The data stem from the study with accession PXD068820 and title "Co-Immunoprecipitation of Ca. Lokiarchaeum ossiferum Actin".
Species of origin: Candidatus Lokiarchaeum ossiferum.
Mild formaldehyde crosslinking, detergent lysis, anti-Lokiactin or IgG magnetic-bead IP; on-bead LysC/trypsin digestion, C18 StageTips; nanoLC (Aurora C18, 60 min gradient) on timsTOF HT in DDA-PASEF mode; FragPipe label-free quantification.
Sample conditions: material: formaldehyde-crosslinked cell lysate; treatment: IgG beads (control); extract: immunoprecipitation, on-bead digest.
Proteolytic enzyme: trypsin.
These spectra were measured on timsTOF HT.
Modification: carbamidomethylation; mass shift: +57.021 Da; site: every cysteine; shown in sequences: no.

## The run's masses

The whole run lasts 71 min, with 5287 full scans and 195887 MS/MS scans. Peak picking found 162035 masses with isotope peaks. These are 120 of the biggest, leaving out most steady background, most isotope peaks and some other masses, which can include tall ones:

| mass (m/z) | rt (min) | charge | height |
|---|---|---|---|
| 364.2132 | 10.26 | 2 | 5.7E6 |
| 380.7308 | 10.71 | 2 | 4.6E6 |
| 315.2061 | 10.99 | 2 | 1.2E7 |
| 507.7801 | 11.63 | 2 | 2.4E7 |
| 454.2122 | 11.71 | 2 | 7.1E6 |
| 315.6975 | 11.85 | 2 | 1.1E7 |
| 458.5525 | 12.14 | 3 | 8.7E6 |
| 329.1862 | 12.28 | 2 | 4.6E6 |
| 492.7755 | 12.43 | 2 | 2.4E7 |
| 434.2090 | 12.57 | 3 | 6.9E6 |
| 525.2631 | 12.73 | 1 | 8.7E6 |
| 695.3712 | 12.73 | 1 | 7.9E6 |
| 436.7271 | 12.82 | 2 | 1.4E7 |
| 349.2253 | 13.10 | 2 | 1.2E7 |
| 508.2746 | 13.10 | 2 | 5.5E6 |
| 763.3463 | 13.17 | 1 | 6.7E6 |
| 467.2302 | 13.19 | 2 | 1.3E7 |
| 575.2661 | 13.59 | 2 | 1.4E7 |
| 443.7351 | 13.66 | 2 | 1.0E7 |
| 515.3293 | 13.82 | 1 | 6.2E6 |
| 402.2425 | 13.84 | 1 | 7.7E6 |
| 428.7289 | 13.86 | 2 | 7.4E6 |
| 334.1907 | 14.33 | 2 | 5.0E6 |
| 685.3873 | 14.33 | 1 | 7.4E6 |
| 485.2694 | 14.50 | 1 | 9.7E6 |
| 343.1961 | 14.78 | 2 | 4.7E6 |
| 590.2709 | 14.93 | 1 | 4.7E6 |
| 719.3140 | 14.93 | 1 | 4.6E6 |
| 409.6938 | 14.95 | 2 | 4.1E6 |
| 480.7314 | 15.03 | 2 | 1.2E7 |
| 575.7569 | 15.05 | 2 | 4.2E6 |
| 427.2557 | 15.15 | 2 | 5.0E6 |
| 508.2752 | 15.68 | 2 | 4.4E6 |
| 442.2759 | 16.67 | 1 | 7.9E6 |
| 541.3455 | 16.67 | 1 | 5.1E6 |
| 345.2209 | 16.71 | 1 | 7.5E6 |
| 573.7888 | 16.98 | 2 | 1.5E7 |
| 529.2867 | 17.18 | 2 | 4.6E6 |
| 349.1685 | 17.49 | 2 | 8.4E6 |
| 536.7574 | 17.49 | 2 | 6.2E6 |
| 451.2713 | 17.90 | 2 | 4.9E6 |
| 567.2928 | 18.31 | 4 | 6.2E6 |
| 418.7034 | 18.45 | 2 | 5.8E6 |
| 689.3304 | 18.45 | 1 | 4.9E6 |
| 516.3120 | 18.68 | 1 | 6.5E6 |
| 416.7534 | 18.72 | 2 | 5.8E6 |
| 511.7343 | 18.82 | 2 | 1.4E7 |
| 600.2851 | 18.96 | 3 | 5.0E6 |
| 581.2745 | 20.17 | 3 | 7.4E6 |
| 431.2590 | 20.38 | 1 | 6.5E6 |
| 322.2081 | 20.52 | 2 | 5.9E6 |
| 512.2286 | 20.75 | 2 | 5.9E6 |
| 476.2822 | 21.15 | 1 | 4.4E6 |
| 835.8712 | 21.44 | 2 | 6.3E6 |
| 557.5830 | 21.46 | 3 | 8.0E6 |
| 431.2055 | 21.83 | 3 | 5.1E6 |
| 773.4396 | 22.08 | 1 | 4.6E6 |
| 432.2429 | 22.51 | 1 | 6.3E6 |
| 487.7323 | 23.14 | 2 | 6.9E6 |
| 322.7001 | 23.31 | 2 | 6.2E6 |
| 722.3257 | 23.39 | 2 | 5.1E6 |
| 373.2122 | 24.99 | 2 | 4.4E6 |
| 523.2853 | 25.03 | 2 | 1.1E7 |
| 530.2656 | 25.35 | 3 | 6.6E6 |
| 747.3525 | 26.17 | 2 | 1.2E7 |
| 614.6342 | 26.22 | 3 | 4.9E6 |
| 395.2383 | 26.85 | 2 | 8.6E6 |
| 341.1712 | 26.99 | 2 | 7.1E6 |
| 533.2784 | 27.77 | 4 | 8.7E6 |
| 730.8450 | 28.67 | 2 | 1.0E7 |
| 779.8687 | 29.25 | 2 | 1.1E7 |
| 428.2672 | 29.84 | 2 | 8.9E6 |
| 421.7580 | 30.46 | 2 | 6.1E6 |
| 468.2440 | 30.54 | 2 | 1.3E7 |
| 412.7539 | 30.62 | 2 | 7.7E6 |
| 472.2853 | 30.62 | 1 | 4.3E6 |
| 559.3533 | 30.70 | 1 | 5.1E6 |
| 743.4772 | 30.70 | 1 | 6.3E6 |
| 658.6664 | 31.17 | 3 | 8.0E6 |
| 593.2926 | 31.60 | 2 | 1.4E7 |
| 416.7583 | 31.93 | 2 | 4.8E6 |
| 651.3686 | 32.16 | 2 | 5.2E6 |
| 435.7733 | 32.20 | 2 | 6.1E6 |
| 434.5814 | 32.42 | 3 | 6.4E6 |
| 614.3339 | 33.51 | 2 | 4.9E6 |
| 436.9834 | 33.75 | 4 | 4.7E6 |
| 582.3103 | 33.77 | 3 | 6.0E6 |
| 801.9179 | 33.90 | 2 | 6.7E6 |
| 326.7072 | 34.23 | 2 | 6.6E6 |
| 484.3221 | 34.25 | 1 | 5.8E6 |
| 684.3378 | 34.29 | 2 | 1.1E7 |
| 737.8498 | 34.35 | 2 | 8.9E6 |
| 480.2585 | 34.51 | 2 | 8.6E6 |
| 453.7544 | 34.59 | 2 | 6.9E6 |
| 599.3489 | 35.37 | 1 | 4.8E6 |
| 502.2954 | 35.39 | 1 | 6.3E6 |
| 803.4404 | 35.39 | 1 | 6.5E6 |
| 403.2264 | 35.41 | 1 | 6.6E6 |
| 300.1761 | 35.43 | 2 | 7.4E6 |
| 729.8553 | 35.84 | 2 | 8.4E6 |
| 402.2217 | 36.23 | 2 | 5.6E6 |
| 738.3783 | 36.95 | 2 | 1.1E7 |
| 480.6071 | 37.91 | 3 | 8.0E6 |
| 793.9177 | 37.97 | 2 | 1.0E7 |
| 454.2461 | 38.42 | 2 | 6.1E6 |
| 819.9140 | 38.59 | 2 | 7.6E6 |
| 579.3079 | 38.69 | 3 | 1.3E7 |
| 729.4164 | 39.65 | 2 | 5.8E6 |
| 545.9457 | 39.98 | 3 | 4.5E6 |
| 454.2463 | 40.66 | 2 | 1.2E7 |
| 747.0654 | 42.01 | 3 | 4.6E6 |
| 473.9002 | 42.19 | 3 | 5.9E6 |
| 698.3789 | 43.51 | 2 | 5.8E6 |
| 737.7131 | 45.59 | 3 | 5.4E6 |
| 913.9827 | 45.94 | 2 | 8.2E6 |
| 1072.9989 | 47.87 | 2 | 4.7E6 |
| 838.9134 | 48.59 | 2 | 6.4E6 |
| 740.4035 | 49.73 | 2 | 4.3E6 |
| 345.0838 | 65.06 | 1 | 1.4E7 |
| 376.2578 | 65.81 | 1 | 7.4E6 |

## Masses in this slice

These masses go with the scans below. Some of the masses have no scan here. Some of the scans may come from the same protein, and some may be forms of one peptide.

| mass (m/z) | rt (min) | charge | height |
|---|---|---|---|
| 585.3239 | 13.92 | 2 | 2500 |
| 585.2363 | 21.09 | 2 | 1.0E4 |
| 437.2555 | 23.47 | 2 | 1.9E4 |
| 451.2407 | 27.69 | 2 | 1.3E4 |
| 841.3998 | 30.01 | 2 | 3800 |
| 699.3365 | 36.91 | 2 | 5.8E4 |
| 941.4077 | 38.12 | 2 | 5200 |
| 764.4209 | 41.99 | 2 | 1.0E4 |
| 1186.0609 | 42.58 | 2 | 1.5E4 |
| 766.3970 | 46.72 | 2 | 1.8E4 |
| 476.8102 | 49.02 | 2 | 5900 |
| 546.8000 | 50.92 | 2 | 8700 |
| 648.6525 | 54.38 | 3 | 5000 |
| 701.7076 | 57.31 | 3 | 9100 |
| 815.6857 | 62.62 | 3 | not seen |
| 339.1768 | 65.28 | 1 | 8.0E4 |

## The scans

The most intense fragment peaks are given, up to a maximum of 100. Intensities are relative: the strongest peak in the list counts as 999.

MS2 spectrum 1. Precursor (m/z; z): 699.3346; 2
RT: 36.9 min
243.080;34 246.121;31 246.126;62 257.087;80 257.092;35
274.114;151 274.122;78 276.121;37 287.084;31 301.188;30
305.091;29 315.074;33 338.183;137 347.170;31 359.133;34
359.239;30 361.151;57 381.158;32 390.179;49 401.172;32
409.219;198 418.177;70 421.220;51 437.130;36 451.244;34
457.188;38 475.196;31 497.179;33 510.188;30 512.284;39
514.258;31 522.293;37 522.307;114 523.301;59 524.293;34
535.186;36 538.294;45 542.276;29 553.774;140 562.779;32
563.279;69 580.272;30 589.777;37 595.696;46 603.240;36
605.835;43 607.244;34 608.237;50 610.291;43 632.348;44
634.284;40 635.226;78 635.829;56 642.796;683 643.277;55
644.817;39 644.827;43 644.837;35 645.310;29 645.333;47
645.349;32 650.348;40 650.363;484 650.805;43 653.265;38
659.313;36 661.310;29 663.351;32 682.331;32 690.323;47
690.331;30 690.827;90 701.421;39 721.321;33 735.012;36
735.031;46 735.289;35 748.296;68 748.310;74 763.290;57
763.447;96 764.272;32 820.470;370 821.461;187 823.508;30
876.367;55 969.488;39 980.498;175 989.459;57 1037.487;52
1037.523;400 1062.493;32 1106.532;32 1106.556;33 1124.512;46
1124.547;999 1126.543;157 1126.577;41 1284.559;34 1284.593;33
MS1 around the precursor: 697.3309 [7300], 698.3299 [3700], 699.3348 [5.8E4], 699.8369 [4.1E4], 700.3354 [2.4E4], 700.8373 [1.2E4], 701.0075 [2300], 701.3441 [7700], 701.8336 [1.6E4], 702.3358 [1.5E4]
Top candidate: LCSGCGIQLAYR, firm, 99%
Protein: Pyruvate synthase subunit PorB (NEF87_002288, A0ABY6HR71)
Fragment ions: y2 at 338.183, y3 at 409.219, y4 at 522.307, y5 at 650.363, y6 at 763.447, y7 at 820.470, y8 at 980.498, y9 at 1037.523, y10 at 1124.547, y10++ at 562.779, y11 at 1284.593, y11++ at 642.796, b2 at 274.122, b3 at 361.151, b4 at 418.177, b6 at 635.226, b7 at 748.310, b8 at 876.367, b9 at 989.459, y10-H2O at 1106.532, y10-H2O++ at 553.774, y11-NH3++ at 634.284, a2 at 246.126, a4 at 390.179, parent-H2O++ at 690.331, parent-NH3++ at 690.827, internal CSG at 305.091

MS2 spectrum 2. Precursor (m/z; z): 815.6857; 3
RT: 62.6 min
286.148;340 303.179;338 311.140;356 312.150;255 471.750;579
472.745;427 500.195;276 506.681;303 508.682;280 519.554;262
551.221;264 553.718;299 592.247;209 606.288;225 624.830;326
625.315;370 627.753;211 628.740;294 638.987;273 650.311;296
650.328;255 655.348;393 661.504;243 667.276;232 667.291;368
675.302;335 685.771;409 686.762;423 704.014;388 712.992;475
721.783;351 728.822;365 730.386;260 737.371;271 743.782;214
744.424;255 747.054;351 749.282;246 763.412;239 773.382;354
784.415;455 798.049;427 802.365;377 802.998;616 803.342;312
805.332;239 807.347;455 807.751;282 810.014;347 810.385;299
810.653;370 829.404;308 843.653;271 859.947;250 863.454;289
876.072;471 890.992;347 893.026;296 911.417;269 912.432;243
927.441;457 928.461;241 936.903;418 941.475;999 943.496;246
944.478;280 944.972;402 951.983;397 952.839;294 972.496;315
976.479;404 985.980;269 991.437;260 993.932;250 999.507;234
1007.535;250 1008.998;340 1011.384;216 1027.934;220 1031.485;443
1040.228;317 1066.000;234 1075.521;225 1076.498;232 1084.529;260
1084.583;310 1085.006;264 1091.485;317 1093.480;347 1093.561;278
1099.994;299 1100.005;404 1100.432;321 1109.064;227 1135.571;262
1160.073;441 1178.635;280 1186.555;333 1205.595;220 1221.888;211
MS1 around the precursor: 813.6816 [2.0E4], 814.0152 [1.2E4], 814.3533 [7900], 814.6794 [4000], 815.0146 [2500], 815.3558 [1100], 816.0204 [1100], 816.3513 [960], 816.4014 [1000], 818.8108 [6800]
Top candidate: unidentified

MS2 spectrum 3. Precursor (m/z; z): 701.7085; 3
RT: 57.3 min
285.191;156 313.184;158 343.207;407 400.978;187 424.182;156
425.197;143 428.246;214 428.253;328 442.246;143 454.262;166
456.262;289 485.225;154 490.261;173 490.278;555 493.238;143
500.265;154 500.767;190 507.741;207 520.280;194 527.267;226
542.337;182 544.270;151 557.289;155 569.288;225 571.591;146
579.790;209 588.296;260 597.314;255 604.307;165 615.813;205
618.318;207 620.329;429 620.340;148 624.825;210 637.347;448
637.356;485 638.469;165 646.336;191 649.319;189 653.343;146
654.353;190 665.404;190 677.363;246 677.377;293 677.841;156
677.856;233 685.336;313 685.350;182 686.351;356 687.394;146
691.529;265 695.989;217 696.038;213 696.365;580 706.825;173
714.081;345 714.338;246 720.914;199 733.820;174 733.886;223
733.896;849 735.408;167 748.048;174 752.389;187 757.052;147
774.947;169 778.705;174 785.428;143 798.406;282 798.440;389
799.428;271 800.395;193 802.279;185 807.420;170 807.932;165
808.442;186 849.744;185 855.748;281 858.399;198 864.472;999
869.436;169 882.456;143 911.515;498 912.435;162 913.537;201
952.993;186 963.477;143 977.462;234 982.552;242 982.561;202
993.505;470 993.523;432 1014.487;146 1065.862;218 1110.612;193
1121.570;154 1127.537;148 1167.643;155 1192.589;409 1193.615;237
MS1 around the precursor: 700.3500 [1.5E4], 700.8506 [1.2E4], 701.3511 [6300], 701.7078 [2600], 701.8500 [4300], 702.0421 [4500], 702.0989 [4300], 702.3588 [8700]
Top candidate: KAEVEQILAQENLFFAPR, firm, 99%
Protein: Gliding-motility protein MglA (NEF87_002828, A0ABY6HSR1)
Fragment ions: y3 at 343.207, y4 at 490.278, y5 at 637.347, y7 at 864.472, y8 at 993.523, y9 at 1121.570, y10 at 1192.589, y11++ at 653.343, b4 at 428.253, b5 at 557.289, b6 at 685.350, b7 at 798.440, b8 at 911.515, b8++ at 456.262, b9 at 982.561, b10 at 1110.612, b11++ at 620.329, b12++ at 677.363, b13++ at 733.896, b14++ at 807.420, y10-NH3++ at 588.296, parent-NH3+++ at 696.038, internal LAQ at 313.184

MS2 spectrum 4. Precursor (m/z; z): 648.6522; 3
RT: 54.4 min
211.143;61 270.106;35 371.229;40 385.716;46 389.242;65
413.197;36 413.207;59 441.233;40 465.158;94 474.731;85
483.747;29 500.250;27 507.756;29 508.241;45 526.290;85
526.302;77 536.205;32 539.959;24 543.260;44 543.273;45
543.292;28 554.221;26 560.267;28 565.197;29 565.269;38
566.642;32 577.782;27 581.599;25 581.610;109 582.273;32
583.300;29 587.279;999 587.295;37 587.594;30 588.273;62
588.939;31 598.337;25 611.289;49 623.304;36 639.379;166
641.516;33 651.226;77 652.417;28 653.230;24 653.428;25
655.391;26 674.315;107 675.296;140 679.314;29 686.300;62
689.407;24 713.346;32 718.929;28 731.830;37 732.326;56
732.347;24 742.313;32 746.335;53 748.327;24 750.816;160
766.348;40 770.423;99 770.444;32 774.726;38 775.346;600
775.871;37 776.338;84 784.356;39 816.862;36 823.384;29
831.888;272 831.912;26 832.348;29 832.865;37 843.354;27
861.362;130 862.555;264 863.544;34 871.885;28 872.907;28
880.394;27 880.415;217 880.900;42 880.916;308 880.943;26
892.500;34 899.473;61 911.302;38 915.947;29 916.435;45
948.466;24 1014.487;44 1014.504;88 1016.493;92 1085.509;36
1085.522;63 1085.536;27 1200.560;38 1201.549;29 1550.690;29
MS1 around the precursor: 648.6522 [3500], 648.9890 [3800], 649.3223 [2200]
Top candidate: IAPISDFDADEMLHEIK, firm, 99%
Protein: Acetate--CoA ligase [ADP-forming] I subunit beta (NEF87_001575, A0ABY6HPF0)
Fragment ions: y3 at 389.242, y4 at 526.302, y5 at 639.379, y6 at 770.423, y6++ at 385.716, y7 at 899.473, y8 at 1014.487, y8++ at 507.756, y9 at 1085.536, y9++ at 543.273, y10 at 1200.560, y11++ at 674.315, y12++ at 731.830, y13++ at 775.346, y14++ at 831.888, y15++ at 880.415, y15+++ at 587.279, y16++ at 915.947, y3-H2O at 371.229, y7-H2O++ at 441.233, y13-H2O++ at 766.348, y14-NH3++ at 823.384, y15-NH3++ at 871.885, internal PISD at 413.207, internal PISDFD at 675.296, y12++ isotope at 732.326, y15++ isotope at 880.916

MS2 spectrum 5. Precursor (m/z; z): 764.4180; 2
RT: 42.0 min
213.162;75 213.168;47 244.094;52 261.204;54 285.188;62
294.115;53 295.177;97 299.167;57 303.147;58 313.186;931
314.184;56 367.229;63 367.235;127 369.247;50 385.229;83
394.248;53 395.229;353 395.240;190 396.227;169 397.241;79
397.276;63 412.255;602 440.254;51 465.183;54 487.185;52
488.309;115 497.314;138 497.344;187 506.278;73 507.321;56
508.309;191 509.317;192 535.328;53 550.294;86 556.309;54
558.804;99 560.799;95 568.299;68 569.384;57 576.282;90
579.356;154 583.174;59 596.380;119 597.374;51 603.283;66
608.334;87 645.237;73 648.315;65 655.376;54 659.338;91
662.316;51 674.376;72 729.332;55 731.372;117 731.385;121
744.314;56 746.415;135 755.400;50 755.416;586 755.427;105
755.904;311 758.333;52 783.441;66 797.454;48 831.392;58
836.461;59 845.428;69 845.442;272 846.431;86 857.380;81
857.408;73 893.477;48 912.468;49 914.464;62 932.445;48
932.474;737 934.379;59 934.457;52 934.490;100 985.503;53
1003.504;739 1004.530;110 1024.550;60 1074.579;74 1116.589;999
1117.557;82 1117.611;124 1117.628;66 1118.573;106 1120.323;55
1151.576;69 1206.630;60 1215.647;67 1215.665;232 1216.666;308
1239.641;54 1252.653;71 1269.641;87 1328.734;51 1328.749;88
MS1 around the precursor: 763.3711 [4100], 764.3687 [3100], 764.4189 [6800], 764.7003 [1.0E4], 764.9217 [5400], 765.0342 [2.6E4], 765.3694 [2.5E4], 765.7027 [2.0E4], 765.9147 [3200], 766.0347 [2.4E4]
Top candidate: QALVLASNGADEVIK, firm, 99%
Protein: Acetate--CoA ligase [ADP-forming] I subunit beta (NEF87_001575, A0ABY6HPF0)
Fragment ions: y4 at 488.309, y6 at 674.376, y7 at 731.385, y8 at 845.442, y9 at 932.474, y10 at 1003.504, y11 at 1116.589, y11++ at 558.804, y12 at 1215.665, y12++ at 608.334, y13 at 1328.749, b3 at 313.186, b4 at 412.255, b6 at 596.380, b8 at 797.454, y9-H2O at 914.464, y10-H2O at 985.503, y11-NH3++ at 550.294, b3-H2O at 295.177, b4-H2O at 394.248, b4-NH3 at 395.229, b5-H2O at 507.321, b5-NH3 at 508.309, b6-NH3 at 579.356, b9-H2O at 836.461, b12-H2O at 1151.576, a3 at 285.188, parent-H2O++ at 755.416, parent-NH3++ at 755.904, internal LV at 213.162, internal GAD at 244.094, y12 isotope at 1216.666

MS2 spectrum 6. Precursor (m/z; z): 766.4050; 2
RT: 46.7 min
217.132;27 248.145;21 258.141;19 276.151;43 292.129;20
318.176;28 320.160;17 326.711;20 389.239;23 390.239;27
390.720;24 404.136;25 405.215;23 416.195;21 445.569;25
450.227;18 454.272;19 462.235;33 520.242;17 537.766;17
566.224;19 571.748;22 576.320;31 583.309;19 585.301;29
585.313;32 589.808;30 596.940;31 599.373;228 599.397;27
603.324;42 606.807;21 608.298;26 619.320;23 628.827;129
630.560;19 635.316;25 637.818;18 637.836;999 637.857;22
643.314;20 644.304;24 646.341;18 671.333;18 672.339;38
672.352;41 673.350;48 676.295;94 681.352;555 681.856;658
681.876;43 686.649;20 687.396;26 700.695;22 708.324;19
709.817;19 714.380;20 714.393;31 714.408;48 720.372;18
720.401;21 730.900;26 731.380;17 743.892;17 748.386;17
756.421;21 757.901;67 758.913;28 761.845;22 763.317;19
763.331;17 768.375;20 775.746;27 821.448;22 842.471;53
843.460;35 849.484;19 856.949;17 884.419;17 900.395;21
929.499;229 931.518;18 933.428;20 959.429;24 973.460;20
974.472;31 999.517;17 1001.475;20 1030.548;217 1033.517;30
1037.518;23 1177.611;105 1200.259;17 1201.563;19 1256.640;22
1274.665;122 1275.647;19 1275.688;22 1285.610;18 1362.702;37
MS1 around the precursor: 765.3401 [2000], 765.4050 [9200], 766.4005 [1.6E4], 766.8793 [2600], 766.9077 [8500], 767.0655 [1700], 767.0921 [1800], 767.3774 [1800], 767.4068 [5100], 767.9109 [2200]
Top candidate: GISPFTSQDPILEK, firm, 99%
Protein: H(2):CoB-CoM heterodisulfide,ferredoxin reductase subunit B (NEF87_002031, A0ABY6HQG5)
Fragment ions: y2 at 276.151, y3 at 389.239, y5 at 599.373, y6 at 714.408, y7 at 842.471, y8 at 929.499, y9 at 1030.548, y10 at 1177.611, y11 at 1274.665, y11++ at 637.836, y12++ at 681.352, b3 at 258.141, b6 at 603.324, b9 at 933.428, b12 at 1256.640, y11-H2O++ at 628.827, y12-H2O++ at 672.352, b6-H2O at 585.301, b7-H2O at 672.339, parent-NH3++ at 757.901, internal PFTSQD at 676.295, y12++ isotope at 681.856

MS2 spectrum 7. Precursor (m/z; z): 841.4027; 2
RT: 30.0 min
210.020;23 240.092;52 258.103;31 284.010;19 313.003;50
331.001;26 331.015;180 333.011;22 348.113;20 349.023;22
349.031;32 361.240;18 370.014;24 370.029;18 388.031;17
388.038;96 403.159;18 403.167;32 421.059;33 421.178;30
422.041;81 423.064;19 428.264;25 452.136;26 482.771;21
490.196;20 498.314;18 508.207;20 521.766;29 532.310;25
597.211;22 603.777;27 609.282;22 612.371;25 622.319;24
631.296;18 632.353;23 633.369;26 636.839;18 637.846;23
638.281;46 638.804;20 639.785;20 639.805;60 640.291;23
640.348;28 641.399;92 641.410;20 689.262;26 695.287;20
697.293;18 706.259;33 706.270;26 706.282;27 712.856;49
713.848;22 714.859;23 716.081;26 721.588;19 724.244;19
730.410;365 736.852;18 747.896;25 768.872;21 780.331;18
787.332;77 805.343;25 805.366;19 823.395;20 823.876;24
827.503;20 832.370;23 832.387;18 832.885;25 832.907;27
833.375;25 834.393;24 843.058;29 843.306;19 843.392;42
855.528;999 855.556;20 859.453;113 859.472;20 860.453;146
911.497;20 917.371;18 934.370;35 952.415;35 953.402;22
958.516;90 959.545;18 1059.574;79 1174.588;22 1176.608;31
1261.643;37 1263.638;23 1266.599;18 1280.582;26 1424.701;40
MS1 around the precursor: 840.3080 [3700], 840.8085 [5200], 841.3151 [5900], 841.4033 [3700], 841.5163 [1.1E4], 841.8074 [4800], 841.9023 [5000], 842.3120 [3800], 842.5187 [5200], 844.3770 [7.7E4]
Top candidate: EQYSDTVEPTGNLTK, firm, 99%
Protein: Gliding-motility protein MglA (NEF87_002828, A0ABY6HSR1)
Fragment ions: y3 at 361.240, y5 at 532.310, y6 at 633.369, y7 at 730.410, y8 at 859.453, y9 at 958.516, y10 at 1059.574, y11 at 1174.588, y12 at 1261.643, y13 at 1424.701, y13++ at 712.856, b3 at 421.178, b4 at 508.207, y10-NH3++ at 521.766, y12-H2O++ at 622.319, b3-H2O at 403.159, b4-H2O at 490.196, b6-H2O at 706.270, b7-H2O at 805.343, b8-H2O at 934.370, parent-H2O++ at 832.387, parent-NH3++ at 832.885

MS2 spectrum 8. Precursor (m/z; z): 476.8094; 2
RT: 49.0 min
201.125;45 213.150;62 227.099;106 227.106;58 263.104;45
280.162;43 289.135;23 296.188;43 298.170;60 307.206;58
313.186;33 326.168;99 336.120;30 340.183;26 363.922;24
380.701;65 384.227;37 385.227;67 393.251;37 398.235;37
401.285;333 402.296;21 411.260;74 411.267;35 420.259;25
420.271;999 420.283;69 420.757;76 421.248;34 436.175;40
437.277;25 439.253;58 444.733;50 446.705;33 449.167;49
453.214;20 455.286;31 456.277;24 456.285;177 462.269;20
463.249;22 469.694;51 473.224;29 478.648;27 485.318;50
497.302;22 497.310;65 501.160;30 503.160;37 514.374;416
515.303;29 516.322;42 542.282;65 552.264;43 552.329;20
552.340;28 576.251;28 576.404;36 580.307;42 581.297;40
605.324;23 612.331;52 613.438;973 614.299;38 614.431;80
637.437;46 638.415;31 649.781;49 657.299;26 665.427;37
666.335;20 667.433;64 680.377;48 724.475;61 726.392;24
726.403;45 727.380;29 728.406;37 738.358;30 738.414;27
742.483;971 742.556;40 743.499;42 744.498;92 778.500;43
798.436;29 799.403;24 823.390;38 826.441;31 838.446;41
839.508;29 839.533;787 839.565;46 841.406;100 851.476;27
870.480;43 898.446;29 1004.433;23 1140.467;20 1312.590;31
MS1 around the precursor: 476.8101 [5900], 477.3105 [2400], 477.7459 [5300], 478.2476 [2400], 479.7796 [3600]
Top candidate: IPEVILLR, firm, 99%
Protein: Uncharacterized protein (NEF87_004387, A0ABY6HZ00)
Fragment ions: y3 at 401.285, y4 at 514.374, y5 at 613.438, y6 at 742.483, y7 at 839.533, y7++ at 420.271, b3 at 340.183, b4 at 439.253, b5 at 552.340, b6 at 665.427, b7 at 778.500, y6-H2O at 724.475, y7-H2O++ at 411.267, b4-H2O at 421.248, a4 at 411.260, internal PEV at 326.168, internal EVIL at 455.286

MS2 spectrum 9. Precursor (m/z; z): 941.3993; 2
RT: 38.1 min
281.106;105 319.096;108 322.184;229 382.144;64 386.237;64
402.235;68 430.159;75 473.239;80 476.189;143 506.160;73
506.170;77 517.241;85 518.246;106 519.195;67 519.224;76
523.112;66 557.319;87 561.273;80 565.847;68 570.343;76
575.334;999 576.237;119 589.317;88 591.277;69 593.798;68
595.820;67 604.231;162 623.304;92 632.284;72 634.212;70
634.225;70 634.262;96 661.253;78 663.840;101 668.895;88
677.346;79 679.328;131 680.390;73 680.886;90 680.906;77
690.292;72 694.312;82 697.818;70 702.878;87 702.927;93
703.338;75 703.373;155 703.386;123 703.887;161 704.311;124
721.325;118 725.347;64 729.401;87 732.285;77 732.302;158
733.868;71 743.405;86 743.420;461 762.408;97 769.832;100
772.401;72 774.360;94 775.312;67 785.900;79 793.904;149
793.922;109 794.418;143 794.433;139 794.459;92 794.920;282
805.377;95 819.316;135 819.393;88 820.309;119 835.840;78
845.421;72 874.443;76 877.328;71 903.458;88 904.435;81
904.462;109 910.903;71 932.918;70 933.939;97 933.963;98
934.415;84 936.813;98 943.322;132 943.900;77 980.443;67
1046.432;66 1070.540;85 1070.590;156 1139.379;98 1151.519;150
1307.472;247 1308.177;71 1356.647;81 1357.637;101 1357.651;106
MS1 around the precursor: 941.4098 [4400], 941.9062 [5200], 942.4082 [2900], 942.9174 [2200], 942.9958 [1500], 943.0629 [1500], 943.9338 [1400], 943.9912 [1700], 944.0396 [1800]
Top candidate: VDEMEGASCCPAPGVFR, firm, 99%
Protein: H(2):CoB-CoM heterodisulfide,ferredoxin reductase subunit B (NEF87_002031, A0ABY6HQG5)
Fragment ions: y2 at 322.184, y5 at 575.334, y7 at 743.420, y8 at 903.458, y13++ at 704.311, y14++ at 769.832, b5 at 604.231, b6 at 661.253, b7 at 732.285, b8 at 819.316, b10 at 1139.379, b12 at 1307.472, a5 at 576.237

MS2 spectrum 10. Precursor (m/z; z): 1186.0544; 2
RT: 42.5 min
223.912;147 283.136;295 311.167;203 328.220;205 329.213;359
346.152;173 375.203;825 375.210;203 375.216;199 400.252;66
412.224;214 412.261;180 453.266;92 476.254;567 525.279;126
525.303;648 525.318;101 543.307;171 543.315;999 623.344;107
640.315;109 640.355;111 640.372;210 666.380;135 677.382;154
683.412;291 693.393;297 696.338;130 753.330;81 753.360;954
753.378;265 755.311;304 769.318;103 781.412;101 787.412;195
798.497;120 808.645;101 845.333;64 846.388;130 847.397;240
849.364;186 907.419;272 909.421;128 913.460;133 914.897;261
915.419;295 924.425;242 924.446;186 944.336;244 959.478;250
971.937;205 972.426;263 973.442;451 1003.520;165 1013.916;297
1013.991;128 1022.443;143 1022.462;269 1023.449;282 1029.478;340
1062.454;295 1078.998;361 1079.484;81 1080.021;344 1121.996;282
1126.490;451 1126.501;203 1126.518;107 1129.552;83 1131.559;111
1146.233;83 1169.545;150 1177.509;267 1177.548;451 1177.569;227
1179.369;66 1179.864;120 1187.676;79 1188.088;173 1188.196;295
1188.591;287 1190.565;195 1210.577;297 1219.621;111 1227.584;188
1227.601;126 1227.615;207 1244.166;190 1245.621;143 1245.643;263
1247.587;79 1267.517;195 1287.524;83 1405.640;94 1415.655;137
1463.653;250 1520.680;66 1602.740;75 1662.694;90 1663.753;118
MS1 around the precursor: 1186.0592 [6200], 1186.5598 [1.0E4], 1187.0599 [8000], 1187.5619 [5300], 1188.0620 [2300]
Top candidate: TIITNPASCSTVCGGVGGYTPMK, firm, 99%
Protein: Pyruvate synthase subunit PorB (NEF87_002288, A0ABY6HR71)
Fragment ions: y3 at 375.203, y4 at 476.254, y6 at 696.338, y7 at 753.360, y11 at 1126.501, y18++ at 914.897, y19++ at 971.937, y20++ at 1022.443, y21++ at 1078.998, b3 at 328.220, b5 at 543.315, b6 at 640.372, b12 at 1245.621, b13 at 1405.640, y22-H2O++ at 1126.518, b5-H2O at 525.303, b6-NH3 at 623.344, b7-H2O at 693.393, b8-NH3 at 781.412, b12-H2O at 1227.601, parent-NH3++ at 1177.548

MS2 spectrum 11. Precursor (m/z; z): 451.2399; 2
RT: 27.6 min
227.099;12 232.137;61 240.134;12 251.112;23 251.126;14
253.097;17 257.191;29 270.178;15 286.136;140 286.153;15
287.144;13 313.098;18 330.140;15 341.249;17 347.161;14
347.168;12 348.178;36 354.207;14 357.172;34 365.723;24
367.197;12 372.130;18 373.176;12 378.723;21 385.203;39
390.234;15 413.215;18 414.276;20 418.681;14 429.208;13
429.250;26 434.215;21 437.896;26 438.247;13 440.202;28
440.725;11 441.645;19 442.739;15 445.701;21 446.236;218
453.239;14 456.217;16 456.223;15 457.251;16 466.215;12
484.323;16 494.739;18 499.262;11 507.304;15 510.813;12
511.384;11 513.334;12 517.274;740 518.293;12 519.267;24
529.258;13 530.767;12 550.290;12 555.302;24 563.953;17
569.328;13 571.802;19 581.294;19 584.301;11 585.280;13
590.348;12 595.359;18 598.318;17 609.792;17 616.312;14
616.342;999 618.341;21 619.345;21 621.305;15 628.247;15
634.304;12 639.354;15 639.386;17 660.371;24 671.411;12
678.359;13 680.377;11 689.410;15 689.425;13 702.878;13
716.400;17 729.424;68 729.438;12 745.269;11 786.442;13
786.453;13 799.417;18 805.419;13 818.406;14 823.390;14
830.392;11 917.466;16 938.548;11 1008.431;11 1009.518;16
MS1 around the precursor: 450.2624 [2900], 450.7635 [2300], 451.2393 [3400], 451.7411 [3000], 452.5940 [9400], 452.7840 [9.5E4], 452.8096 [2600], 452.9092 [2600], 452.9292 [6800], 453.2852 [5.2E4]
Top candidate: DGIVAVDGR, firm, 99%
Protein: Acetate--CoA ligase [ADP-forming] I subunit beta (NEF87_001575, A0ABY6HPF0)
Fragment ions: y2 at 232.137, y3 at 347.168, y4 at 446.236, y5 at 517.274, y6 at 616.342, y7 at 729.424, y8 at 786.442, b3 at 286.136, b4 at 385.203, y3-NH3 at 330.140, y4-NH3 at 429.208, y5-H2O at 499.262, b4-H2O at 367.197

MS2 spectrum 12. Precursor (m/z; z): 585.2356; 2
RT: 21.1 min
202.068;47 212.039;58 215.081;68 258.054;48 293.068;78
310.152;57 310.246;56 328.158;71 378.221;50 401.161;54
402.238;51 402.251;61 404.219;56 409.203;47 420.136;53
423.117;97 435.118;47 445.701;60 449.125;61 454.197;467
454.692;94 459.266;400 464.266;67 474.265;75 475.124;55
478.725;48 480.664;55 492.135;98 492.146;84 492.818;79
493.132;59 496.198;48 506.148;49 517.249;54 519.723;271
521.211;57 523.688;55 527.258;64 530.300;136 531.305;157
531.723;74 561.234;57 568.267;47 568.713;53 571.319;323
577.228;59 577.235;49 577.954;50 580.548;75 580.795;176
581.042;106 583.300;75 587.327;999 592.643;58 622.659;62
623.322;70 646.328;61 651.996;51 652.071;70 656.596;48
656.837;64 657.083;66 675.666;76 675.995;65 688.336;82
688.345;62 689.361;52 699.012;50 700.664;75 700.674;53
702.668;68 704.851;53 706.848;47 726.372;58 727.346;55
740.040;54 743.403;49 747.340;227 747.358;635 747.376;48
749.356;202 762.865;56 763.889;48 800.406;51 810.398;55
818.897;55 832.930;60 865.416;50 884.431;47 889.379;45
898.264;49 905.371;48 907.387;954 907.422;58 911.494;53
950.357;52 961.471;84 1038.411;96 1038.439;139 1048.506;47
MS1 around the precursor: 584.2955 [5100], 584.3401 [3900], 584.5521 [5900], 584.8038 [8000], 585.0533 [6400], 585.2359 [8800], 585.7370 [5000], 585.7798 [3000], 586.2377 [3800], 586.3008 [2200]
Top candidate: MMCCGAGGAVR, firm, 99%
Protein: H(2):CoB-CoM heterodisulfide,ferredoxin reductase subunit B (NEF87_002031, A0ABY6HQG5)
Fragment ions: y4 at 402.251, y5 at 459.266, y6 at 530.300, y7 at 587.327, y8 at 747.358, y9 at 907.387, y9++ at 454.197, y10 at 1038.439, y10++ at 519.723, b3 at 423.117, internal CCGA at 449.125

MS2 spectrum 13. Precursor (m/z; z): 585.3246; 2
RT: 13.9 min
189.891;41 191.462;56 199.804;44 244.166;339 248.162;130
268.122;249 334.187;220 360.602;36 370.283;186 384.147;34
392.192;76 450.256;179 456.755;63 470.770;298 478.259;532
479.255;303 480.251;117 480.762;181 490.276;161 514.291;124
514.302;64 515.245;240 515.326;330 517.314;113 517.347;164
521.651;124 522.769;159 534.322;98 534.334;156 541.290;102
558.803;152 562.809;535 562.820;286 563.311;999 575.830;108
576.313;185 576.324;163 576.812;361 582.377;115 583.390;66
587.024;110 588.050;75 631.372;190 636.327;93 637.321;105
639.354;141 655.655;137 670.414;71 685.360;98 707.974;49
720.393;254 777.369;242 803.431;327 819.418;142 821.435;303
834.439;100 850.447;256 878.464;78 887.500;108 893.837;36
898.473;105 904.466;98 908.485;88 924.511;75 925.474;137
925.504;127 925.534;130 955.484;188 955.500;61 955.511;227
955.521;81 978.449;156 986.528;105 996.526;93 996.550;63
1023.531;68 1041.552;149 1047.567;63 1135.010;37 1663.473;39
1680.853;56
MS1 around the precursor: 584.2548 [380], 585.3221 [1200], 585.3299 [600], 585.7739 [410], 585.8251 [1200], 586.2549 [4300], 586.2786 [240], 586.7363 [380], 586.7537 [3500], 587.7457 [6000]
Top candidate: no confident match

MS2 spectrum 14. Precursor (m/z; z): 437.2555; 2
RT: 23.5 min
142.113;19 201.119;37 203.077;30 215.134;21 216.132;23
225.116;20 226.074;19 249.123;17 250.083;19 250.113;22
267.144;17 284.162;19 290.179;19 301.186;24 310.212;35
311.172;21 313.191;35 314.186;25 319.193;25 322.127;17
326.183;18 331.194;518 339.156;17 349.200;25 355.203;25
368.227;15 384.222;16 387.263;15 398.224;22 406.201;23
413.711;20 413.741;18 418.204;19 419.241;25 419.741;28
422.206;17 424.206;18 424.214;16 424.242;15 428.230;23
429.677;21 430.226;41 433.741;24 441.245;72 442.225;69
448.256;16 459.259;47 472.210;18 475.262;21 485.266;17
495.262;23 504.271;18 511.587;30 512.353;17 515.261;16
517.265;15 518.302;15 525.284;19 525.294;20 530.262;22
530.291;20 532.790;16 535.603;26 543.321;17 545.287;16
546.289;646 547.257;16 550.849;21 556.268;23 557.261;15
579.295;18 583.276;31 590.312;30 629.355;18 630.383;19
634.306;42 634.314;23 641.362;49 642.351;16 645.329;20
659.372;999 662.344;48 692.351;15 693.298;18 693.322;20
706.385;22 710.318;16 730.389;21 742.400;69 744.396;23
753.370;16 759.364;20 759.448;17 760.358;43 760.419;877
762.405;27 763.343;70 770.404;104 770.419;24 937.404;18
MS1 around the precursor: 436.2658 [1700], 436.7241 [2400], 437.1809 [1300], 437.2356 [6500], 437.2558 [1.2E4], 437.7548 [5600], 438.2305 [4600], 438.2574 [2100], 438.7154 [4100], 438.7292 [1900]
Top candidate: LTISQPSK, firm, 99%
Protein: Pyruvate synthase subunit PorB (NEF87_002288, A0ABY6HR71)
Fragment ions: y3 at 331.194, y4 at 459.259, y5 at 546.289, y6 at 659.372, y7 at 760.419, b5 at 543.321, y2-H2O at 216.132, y3-H2O at 313.191, y4-H2O at 441.245, y4-NH3 at 442.225, y6-H2O at 641.362, y6-NH3 at 642.351, y7-H2O at 742.400, b3-H2O at 310.212, b5-H2O at 525.294

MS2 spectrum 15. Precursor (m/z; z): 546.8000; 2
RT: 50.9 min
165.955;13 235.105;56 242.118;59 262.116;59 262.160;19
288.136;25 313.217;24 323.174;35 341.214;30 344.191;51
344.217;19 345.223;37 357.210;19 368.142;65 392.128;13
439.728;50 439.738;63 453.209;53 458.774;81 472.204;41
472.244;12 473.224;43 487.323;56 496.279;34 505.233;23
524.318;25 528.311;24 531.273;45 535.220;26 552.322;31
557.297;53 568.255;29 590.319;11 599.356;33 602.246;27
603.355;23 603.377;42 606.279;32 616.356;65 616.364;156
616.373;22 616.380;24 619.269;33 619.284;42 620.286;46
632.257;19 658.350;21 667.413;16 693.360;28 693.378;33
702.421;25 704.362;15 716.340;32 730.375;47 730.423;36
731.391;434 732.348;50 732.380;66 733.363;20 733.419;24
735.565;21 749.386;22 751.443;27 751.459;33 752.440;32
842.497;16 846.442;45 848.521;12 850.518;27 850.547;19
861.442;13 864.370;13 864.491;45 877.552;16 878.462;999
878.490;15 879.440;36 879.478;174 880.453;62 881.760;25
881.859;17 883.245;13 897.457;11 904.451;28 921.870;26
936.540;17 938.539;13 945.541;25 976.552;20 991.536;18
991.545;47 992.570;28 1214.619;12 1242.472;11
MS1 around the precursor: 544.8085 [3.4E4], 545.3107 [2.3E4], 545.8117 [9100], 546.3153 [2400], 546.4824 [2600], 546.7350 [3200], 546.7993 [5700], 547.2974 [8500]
Top candidate: TLFDELNIK, firm, 99%
Protein: H(2):CoB-CoM heterodisulfide,ferredoxin reductase subunit B (NEF87_002031, A0ABY6HQG5)
Fragment ions: y4 at 487.323, y5 at 616.364, y6 at 731.391, y7 at 878.462, y7++ at 439.738, y8 at 991.545, y8++ at 496.279, b5 at 606.279, y3-NH3 at 357.210, y7-NH3 at 861.442, b3-H2O at 344.191, internal DELN at 472.204

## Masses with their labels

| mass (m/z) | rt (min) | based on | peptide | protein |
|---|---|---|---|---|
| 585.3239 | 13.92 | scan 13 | no label | - |
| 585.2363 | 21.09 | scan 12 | MMCCGAGGAVR | H(2):CoB-CoM heterodisulfide,ferredoxin reductase subunit B (A0ABY6HQG5) |
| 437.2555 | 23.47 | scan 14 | LTISQPSK | Pyruvate synthase subunit PorB (A0ABY6HR71) |
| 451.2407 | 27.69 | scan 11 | DGIVAVDGR | Acetate--CoA ligase [ADP-forming] I subunit beta (A0ABY6HPF0) |
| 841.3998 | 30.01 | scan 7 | EQYSDTVEPTGNLTK | Gliding-motility protein MglA (A0ABY6HSR1) |
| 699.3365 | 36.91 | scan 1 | LCSGCGIQLAYR | Pyruvate synthase subunit PorB (A0ABY6HR71) |
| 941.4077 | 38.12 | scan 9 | VDEMEGASCCPAPGVFR | H(2):CoB-CoM heterodisulfide,ferredoxin reductase subunit B (A0ABY6HQG5) |
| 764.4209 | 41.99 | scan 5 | QALVLASNGADEVIK | Acetate--CoA ligase [ADP-forming] I subunit beta (A0ABY6HPF0) |
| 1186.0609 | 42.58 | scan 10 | TIITNPASCSTVCGGVGGYTPMK | Pyruvate synthase subunit PorB (A0ABY6HR71) |
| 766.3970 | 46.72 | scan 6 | GISPFTSQDPILEK | H(2):CoB-CoM heterodisulfide,ferredoxin reductase subunit B (A0ABY6HQG5) |
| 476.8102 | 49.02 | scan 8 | IPEVILLR | Uncharacterized protein (A0ABY6HZ00) |
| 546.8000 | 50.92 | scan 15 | TLFDELNIK | H(2):CoB-CoM heterodisulfide,ferredoxin reductase subunit B (A0ABY6HQG5) |
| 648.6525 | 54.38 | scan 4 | IAPISDFDADEMLHEIK | Acetate--CoA ligase [ADP-forming] I subunit beta (A0ABY6HPF0) |
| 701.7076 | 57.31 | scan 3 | KAEVEQILAQENLFFAPR | Gliding-motility protein MglA (A0ABY6HSR1) |
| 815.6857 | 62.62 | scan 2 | no label | - |
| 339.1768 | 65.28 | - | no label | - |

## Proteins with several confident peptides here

- Scans 1, 10 and 14: 3 peptides of Pyruvate synthase subunit PorB (NEF87_002288, A0ABY6HR71). These scans cover residues 20-31, 41-63 and 246-253 of its 307 residues.
- Scans 3 and 7: 2 peptides of Gliding-motility protein MglA (NEF87_002828, A0ABY6HSR1). These scans cover residues 37-51 and 152-169 of its 230 residues.
- Scans 4, 5 and 11: 3 peptides of Acetate--CoA ligase [ADP-forming] I subunit beta (NEF87_001575, A0ABY6HPF0). These scans cover residues 38-52, 154-170 and 219-227 of its 233 residues.
- Scans 6, 9, 12 and 15: 4 peptides of H(2):CoB-CoM heterodisulfide,ferredoxin reductase subunit B (NEF87_002031, A0ABY6HQG5). These scans cover residues 37-62, 205-215 and 302-315 of its 326 residues.